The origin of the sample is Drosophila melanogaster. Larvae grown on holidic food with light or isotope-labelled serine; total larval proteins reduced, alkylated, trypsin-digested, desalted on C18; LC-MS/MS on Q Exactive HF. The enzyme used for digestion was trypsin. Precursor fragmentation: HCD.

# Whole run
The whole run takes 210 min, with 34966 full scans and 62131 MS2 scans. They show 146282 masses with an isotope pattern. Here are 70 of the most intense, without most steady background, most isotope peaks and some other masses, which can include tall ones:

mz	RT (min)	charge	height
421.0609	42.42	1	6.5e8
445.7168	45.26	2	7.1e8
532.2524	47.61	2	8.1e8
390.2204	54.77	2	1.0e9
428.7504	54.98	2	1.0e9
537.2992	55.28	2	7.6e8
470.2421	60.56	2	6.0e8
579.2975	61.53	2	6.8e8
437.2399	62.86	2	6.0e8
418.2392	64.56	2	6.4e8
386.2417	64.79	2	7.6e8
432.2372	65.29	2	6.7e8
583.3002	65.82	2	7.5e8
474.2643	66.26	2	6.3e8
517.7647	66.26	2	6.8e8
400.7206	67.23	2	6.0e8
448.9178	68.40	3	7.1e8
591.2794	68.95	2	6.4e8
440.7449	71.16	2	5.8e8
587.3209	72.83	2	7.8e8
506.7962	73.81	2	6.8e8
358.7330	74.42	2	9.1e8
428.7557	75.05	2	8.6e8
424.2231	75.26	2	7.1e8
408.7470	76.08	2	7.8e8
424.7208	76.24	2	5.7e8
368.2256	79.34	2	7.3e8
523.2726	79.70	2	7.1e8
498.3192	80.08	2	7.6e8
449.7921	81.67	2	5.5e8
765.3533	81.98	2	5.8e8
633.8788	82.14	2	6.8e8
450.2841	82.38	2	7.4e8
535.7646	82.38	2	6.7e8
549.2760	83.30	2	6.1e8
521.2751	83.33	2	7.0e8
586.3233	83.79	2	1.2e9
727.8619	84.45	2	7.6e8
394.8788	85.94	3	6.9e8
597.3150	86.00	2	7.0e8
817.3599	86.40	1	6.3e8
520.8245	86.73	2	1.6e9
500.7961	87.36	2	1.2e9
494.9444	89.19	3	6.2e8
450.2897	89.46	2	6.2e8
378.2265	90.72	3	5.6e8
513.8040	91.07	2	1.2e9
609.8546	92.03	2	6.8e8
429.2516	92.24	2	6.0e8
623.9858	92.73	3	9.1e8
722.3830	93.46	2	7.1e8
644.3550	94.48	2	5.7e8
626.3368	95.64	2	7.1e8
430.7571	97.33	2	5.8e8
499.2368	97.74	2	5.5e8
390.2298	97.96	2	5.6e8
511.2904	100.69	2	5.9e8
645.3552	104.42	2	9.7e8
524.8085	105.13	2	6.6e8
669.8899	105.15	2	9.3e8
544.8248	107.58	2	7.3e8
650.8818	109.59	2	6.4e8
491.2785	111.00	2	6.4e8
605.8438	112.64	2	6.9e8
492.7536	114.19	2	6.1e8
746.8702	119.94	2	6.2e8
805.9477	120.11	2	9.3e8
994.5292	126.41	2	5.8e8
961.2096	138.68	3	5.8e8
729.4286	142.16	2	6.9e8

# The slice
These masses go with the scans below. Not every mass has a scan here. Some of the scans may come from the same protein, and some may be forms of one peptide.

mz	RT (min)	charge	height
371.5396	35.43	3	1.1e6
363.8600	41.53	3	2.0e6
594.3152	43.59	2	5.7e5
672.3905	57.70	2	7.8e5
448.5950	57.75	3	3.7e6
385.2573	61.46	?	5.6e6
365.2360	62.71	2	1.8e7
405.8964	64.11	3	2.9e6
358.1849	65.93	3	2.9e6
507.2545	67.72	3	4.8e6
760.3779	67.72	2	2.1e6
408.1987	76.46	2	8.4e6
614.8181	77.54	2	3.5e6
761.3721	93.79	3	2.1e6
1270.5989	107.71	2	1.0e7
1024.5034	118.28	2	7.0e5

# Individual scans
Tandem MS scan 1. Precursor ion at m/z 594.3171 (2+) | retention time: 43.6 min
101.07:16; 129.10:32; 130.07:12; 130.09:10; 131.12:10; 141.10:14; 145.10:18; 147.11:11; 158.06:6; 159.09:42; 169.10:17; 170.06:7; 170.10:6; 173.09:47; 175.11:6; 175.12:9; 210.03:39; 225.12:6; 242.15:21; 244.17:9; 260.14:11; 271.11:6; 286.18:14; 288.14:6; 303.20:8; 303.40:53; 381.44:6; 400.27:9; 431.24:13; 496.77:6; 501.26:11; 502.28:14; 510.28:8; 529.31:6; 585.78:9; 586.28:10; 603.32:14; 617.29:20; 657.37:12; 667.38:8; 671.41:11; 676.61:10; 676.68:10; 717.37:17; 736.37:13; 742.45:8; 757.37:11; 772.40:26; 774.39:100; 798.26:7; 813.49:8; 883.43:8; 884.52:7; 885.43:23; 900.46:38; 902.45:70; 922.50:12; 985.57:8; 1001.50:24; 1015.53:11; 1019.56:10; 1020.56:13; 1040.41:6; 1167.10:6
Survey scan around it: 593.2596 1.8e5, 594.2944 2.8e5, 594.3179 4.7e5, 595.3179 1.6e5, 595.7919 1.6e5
Rank 1: TAIQGNTANAAR (highly likely)
Annotation:
101.07: imm(Q)
145.10: a2
173.09: b2
175.12: y1
286.18: b3
431.24: y4
502.28: y5
603.32: y6
717.37: y7
757.37: y8-NH3
774.39: y8
885.43: y9-NH3
902.45: y9
1015.53: y10
Probable co-eluting peptide: WTQDQERPK, charge 2, m/z 594.29; its peaks: y1 147.11, y2 244.17, b2 288.14, y3 400.27, y4 529.31, y5 657.37, y6 772.40, y7 900.46, y8 1001.50

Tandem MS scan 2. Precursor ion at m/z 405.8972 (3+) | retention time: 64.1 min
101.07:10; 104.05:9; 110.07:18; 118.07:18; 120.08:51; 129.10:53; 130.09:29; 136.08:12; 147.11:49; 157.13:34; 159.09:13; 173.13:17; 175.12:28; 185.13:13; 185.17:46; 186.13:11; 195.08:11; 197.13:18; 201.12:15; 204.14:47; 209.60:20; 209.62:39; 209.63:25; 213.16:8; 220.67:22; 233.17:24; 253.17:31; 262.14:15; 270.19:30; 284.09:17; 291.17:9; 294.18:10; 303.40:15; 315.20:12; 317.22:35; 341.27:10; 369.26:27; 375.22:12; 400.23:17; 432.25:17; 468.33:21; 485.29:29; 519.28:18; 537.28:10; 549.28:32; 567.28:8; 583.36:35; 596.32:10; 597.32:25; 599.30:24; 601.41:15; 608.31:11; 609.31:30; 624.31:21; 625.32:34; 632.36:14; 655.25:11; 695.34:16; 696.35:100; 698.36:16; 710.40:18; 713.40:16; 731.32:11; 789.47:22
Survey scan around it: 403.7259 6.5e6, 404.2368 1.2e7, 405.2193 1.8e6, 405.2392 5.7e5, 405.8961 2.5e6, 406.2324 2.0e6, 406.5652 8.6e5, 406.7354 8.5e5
Rank 1: LRVVDNSDLGK (almost certain)
Annotation:
129.10: y1-H2O
130.09: y1-NH3
147.11: y1
186.13: y2-H2O
204.14: y2
253.17: b2-NH3
270.19: b2
317.22: y3
341.27: a3
369.26: b3
432.25: y4
468.33: b4
519.28: y5
583.36: b5
731.32: y7-NH3

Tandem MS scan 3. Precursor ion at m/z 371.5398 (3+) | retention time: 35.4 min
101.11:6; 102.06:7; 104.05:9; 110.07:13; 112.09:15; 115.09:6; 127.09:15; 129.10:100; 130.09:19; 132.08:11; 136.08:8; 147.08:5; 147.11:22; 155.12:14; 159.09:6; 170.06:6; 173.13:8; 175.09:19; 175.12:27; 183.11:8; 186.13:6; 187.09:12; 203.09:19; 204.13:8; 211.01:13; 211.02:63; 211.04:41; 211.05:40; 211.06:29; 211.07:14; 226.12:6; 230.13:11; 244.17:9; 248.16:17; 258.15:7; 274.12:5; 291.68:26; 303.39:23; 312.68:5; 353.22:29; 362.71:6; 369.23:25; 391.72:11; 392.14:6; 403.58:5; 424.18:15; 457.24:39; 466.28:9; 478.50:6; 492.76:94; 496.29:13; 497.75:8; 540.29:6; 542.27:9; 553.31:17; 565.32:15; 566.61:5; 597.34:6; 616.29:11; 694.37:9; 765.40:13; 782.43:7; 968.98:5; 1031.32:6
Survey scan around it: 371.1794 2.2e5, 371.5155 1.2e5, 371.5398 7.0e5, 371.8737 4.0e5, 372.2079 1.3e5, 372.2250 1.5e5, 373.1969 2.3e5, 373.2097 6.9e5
Rank 1: KAMAEGRPPR (almost certain)
Annotation:
101.11: a1
102.06: imm(E)
104.05: imm(M)
112.09: imm(R-NH3)
175.12: y1
183.11: b2-NH3
274.12: int. AMA
291.68: y5^2
369.23: y3
391.72: y7^2
457.24: y8^2
492.76: y9^2
565.32: y5-NH3
694.37: y6-NH3
765.40: y7-NH3
782.43: y7

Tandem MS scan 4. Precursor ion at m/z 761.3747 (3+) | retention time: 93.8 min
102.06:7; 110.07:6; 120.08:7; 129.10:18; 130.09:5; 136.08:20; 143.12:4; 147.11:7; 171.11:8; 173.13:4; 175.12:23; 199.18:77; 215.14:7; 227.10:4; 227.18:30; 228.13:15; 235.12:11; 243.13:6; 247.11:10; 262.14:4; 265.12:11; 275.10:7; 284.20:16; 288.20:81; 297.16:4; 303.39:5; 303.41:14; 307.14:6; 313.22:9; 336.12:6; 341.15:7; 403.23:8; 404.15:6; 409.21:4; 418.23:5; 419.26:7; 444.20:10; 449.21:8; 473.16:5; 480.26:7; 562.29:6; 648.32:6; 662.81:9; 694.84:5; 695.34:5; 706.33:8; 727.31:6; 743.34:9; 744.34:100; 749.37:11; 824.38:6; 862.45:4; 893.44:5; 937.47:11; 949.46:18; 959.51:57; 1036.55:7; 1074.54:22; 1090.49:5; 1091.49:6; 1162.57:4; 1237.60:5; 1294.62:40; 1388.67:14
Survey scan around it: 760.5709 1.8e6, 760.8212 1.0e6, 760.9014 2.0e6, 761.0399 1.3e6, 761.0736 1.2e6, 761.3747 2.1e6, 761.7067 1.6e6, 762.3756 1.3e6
Rank 1: IGGLSSSYQPENVGSVYVHC[Carbamidomethyl]K at M+1 (highly likely)
Annotation:
102.06: imm(E)
110.07: imm(H)
129.10: y1-H2O
130.09: y1-NH3
136.08: imm(Y)
143.12: a2
147.11: y1
171.11: b2
228.13: b3
307.14: y2
444.20: y3
694.84: y12^2
695.34: y12^2+i
706.33: y5
893.44: b9
949.46: y8
1162.57: y10
1388.67: y12

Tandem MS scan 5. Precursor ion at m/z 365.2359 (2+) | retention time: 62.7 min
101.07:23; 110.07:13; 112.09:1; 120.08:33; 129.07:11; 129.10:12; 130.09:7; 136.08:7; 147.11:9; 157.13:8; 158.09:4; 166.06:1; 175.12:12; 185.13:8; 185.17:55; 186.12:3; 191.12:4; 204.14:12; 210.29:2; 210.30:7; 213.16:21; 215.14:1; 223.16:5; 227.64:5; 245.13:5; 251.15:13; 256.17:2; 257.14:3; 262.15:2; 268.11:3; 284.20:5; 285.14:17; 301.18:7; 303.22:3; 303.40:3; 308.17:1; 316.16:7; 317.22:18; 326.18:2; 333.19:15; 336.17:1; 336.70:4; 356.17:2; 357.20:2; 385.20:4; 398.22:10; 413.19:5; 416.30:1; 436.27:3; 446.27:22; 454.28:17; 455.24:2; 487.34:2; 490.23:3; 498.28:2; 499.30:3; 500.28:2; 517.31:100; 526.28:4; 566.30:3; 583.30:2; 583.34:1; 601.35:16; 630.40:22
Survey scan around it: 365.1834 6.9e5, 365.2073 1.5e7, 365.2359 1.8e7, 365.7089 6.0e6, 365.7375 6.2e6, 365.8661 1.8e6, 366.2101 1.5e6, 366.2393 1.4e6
Rank 1: VLAIASR (almost certain)
Annotation:
112.09: imm(R-NH3)
157.13: int. LA-CO
158.09: y1-NH3
175.12: y1
185.13: int. LA
185.17: a2
213.16: b2
245.13: y2-NH3
256.17: int. AIA
262.15: y2
284.20: b3
316.16: y3-NH3
333.19: y3
446.27: y4
499.30: y5-H2O
500.28: y5-NH3
517.31: y5
630.40: y6

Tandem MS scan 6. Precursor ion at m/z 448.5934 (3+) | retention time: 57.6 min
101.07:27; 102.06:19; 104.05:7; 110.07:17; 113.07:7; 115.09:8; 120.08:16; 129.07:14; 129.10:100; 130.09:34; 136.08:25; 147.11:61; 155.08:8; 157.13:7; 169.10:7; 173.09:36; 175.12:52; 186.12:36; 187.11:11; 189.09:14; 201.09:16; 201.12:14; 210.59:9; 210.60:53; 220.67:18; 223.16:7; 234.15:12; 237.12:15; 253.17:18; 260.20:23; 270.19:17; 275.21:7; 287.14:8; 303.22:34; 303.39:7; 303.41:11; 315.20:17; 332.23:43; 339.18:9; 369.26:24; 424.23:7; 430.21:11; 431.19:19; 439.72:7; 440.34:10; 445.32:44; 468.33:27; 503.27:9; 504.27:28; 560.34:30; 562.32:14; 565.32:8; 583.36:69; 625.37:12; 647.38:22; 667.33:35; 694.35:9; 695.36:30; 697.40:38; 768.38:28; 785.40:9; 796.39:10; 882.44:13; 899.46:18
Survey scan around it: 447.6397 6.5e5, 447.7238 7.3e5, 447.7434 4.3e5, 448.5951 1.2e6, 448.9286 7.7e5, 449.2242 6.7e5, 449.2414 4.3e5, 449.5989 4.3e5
Against scan 2, this peptide measures about 128.09 Da heavier. Shared peaks include scan 2's b2, b3, b4, b5 and y1. Shifted by that mass: scan 2's y2 to 332.23 (y3 here), y3 to 445.32 (y4 here), y4 to 560.34 (y5 here), y5 to 647.38 (y6 here).
Rank 1: LRVVDNSDLGKK (almost certain)
Annotation:
129.10: y1-H2O
130.09: y1-NH3
147.11: y1
223.16: y4^2
253.17: b2-NH3
270.19: b2
275.21: y2
315.20: y3-NH3
332.23: y3
369.26: b3
440.34: a4
445.32: y4
468.33: b4
560.34: y5
583.36: b5
647.38: y6
697.40: b6
882.44: b8-NH3
899.46: b8

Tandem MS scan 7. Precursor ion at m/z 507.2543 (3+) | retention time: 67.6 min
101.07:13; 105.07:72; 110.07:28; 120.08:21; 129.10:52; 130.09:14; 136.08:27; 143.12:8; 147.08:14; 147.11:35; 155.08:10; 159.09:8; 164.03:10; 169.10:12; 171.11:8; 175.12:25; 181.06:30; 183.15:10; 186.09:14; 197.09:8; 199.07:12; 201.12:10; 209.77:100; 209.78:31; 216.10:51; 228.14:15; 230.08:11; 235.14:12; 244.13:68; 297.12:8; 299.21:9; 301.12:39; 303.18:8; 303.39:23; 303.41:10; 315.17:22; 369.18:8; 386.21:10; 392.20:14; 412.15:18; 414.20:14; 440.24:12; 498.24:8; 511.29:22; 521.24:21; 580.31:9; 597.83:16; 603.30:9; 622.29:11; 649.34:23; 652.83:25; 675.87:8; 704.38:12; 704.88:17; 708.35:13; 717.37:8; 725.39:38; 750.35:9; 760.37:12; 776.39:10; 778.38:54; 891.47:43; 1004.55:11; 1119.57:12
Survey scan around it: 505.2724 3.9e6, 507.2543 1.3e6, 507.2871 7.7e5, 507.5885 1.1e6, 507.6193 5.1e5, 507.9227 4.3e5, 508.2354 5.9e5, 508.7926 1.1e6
Rank 1: SQANDLIEKENMK (almost certain)
Annotation:
101.07: imm(Q)
129.10: y1-H2O
130.09: y1-NH3
147.11: y1
199.07: b2-NH3
216.10: b2
301.12: int. AND
392.20: y3
414.20: int. ANDL
521.24: y4
649.34: y5
652.83: y11^2
708.35: y12-NH3^2
760.37: y6-H2O
778.38: y6
891.47: y7
1004.55: y8
1119.57: y9

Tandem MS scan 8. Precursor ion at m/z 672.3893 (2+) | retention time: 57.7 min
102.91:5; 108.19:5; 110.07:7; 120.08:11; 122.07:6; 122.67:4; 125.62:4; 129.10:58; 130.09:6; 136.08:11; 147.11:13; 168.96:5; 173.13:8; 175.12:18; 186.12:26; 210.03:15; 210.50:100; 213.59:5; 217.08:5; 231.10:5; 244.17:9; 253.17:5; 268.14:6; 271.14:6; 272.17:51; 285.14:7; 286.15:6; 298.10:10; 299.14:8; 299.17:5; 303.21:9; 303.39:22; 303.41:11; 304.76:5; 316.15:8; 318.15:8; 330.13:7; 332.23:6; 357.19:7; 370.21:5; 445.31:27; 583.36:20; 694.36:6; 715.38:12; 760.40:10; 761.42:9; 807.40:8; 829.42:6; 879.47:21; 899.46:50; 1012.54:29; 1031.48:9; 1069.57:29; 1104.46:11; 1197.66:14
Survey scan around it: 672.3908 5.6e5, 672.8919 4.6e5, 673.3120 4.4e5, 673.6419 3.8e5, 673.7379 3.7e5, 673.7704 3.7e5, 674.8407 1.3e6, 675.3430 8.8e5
Same neutral mass as scan 6, in a different charge state and at about the same time. The peaks in common include scan 6's b5, b8, y1, y3 and y4.
Rank 1: LRVVDNSDLGKK (highly likely)
Annotation:
129.10: y1-H2O
130.09: y1-NH3
147.11: y1
253.17: b2-NH3
316.15: int. SDL
332.23: y3
445.31: y4
583.36: b5
761.42: y7
899.46: b8
1012.54: b9
1069.57: b10
1197.66: b11

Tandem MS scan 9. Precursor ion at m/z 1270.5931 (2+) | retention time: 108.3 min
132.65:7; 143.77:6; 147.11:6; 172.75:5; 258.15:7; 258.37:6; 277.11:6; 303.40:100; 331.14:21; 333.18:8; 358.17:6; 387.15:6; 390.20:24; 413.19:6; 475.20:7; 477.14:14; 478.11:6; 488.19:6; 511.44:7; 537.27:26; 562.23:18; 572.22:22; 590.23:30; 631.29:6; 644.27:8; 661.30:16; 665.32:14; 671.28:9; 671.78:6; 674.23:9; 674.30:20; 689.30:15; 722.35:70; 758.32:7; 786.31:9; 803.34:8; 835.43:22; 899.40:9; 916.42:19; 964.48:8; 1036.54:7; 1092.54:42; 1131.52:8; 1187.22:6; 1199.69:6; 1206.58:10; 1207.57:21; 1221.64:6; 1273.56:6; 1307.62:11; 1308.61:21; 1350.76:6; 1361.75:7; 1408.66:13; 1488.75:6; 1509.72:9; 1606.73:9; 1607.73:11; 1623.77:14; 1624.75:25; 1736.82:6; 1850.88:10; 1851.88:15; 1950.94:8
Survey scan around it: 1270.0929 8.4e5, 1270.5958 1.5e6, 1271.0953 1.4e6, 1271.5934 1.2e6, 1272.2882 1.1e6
Rank 1: none found

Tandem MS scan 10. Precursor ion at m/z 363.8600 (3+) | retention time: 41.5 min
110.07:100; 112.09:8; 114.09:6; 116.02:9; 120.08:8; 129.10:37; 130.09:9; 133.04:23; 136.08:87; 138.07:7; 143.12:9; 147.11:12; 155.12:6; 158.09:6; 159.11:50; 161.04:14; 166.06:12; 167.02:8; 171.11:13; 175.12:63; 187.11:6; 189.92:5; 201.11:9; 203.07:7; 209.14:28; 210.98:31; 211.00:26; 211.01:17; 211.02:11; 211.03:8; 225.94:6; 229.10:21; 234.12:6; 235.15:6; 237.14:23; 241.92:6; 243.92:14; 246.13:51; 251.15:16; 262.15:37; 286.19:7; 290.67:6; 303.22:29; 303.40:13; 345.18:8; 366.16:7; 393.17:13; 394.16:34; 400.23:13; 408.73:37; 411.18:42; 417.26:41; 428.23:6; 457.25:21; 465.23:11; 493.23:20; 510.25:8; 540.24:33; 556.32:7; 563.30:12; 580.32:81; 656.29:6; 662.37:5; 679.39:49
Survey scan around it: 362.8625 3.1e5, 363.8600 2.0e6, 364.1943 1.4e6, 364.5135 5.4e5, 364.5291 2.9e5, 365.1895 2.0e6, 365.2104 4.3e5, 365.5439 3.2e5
Rank 1: C[Carbamidomethyl]IHVYNKR (almost certain)
Annotation:
110.07: imm(H)
112.09: imm(R-NH3)
133.04: a1
136.08: imm(Y)
158.09: y1-NH3
175.12: y1
209.14: int. HV-CO
237.14: int. HV
246.13: a2
251.15: int. IH
286.19: y2-NH3
290.67: y4^2
303.22: y2
393.17: b3-H2O
400.23: y3-NH3
408.73: y6^2
411.18: b3
417.26: y3
510.25: b4
563.30: y4-NH3
580.32: y4
662.37: y5-NH3
679.39: y5

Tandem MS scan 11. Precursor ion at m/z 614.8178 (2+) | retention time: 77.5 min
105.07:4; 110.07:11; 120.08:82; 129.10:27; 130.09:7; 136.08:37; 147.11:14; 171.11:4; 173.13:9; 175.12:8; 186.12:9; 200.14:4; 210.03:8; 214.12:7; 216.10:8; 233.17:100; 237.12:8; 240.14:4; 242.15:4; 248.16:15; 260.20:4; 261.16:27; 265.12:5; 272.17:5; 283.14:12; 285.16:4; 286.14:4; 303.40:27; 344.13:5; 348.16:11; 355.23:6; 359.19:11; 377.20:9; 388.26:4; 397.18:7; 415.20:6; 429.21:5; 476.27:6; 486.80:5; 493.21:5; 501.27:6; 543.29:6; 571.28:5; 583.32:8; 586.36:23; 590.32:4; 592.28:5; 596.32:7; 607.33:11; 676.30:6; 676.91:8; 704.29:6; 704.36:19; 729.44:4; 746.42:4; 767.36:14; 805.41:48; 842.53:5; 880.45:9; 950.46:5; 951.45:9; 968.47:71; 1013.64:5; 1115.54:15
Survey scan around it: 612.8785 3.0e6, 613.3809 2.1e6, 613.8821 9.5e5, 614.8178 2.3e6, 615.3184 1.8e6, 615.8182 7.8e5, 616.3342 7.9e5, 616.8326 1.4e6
Rank 1: LFYTNNVETK (almost certain)
Annotation:
120.08: imm(F)
129.10: y1-H2O
130.09: y1-NH3
136.08: imm(Y)
147.11: y1
186.12: int. NV-CO
214.12: int. NV
216.10: int. TN
233.17: a2
237.12: int. YT-CO
248.16: y2
261.16: b2
265.12: int. YT
359.19: y3-H2O
377.20: y3
429.21: int. TNNV
476.27: y4
493.21: int. YTNN
590.32: y5
704.36: y6
805.41: y7
950.46: y8-H2O
951.45: y8-NH3
968.47: y8
1115.54: y9

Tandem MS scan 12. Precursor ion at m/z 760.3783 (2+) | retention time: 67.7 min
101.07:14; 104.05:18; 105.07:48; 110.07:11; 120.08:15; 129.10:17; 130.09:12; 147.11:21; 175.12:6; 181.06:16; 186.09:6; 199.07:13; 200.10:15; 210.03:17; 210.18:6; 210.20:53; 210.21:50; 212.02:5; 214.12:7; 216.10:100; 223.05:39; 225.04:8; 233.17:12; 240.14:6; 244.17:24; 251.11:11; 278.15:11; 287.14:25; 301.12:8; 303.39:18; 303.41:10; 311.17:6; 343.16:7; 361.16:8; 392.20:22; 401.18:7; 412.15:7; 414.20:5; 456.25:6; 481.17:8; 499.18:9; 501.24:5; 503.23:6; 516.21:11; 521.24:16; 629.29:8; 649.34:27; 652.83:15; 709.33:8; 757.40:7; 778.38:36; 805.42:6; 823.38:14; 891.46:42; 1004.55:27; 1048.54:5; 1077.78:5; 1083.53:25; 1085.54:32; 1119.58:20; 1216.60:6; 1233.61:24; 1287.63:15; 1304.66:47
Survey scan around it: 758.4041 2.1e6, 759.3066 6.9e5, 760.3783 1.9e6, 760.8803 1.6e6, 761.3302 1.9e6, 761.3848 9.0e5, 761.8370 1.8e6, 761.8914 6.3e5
The same neutral mass as scan 7, in a different charge state and at about the same time. Shared peaks include that scan's y3, y4, y5, y6, y7, y8, y9 and y11^2.
Rank 1: SQANDLIEKENMK (almost certain)
Annotation:
101.07: imm(Q)
104.05: imm(M)
129.10: y1-H2O
130.09: y1-NH3
147.11: y1
186.09: int. AN
199.07: b2-NH3
200.10: int. QA
216.10: b2
278.15: y2
287.14: b3
301.12: int. AND
343.16: int. NDL
392.20: y3
401.18: b4
414.20: int. ANDL
456.25: int. NDLI
499.18: b5-NH3
501.24: int. EKEN
503.23: y4-H2O
516.21: b5
521.24: y4
629.29: b6
649.34: y5
652.83: y11^2
778.38: y6
891.46: y7
1004.55: y8
1119.58: y9
1216.60: y10-NH3
1233.61: y10
1287.63: y11-NH3
1304.66: y11

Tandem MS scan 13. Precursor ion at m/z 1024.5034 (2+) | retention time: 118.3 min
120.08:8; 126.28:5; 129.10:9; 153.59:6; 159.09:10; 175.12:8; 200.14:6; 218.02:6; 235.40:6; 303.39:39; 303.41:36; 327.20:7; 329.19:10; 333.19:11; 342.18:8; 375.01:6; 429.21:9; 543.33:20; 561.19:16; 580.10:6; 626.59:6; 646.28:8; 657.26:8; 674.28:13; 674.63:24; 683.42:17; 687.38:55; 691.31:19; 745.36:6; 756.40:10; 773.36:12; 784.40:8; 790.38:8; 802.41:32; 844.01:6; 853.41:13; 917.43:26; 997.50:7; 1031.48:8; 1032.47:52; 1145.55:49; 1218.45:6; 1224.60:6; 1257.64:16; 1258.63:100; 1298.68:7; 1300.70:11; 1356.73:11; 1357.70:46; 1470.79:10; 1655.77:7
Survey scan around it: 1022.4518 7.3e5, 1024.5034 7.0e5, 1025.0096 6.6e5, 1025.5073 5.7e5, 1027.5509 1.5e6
Rank 1: FDSNNLVLIDDN[Deamidated]GSPLGTR (almost certain)
Annotation:
120.08: imm(F)
175.12: y1
327.20: int. NLV
333.19: y3
342.18: int. NNL
429.21: int. SNNL
543.33: y5
561.19: b5-NH3
674.28: b6-NH3
687.38: y7
691.31: b6
773.36: b7-NH3
784.40: y8-H2O
790.38: b7
802.41: y8
917.43: y9
1032.47: y10
1145.55: y11
1258.63: y12
1357.70: y13
1470.79: y14

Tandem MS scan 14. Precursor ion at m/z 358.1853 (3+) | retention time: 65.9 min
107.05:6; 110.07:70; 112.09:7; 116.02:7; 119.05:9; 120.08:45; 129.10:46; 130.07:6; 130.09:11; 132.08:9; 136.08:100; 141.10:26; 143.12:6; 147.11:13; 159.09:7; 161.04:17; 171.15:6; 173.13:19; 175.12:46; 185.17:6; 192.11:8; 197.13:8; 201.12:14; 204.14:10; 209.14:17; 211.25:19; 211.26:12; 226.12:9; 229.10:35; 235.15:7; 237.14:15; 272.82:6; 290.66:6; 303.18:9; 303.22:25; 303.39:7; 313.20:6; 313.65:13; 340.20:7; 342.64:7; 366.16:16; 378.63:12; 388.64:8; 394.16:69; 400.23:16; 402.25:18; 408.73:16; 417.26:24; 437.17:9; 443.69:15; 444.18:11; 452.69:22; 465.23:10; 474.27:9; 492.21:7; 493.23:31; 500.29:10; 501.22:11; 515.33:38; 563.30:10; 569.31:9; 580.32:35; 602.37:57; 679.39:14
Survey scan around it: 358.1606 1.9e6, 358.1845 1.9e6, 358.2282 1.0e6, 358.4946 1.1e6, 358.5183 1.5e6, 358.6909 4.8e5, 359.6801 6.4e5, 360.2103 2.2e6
Against scan 10, this peptide measures about 17.02 Da lighter. Recurring here: scan 10's y1, y2, y3, y4, y4^2, y5 and y6^2. Shifted by that mass: scan 10's b3 to 394.16, b4 to 493.23.
Rank 1: C[Pyro-carbamidomethyl]IHVYNKR (more likely than not)
Annotation:
110.07: imm(H)
112.09: imm(R-NH3)
116.02: a1
136.08: imm(Y)
175.12: y1
209.14: int. HV-CO
229.10: a2
237.14: int. HV
272.82: y6^3
290.66: y4^2
303.22: y2
340.20: y5^2
366.16: a3
394.16: b3
400.23: y3-NH3
408.73: y6^2
417.26: y3
465.23: a4
493.23: b4
563.30: y4-NH3
580.32: y4
679.39: y5

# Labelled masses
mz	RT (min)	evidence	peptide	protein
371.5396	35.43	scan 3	KAMAEGRPPR	mRpL14
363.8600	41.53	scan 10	C[Carbamidomethyl]IHVYNKR	mRpL14
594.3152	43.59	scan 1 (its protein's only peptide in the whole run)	TAIQGNTANAAR	RE29457p (E4NKK5) (rests on one peptide)
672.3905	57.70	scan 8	LRVVDNSDLGKK	mRpL14
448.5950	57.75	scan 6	LRVVDNSDLGKK	mRpL14
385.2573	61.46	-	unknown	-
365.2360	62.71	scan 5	VLAIASR	mRpL14
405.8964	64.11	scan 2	LRVVDNSDLGK	mRpL14
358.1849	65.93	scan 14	C[Pyro-carbamidomethyl]IHVYNKR (uncertain)	mRpL14, if the peptide is right
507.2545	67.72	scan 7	SQANDLIEKENMK	PTPMT1
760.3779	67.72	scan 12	SQANDLIEKENMK	PTPMT1
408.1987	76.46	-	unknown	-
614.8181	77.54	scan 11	LFYTNNVETK	PTPMT1
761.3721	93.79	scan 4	IGGLSSSYQPENVGSVYVHC[Carbamidomethyl]K at M+1	PTPMT1
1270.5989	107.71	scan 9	unknown	-
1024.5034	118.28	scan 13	FDSNNLVLIDDN[Deamidated]GSPLGTR	mRpL14

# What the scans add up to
- Scans 2, 3, 5, 6, 8, 10 and 13: 6 peptides of Large ribosomal subunit protein uL14m (mRpL14, Q9W4Z2). These scans cover residues 44-72, 108-126 and 153-159 of its 161 residues. Scan 14 may belong here too.
- Scans 4, 7, 11 and 12: 3 peptides of Phosphatidylglycerophosphatase and protein-tyrosine phosphatase 1 (PTPMT1, Q86BN8). These scans cover residues 48-60, 122-142 and 190-199 of its 200 residues.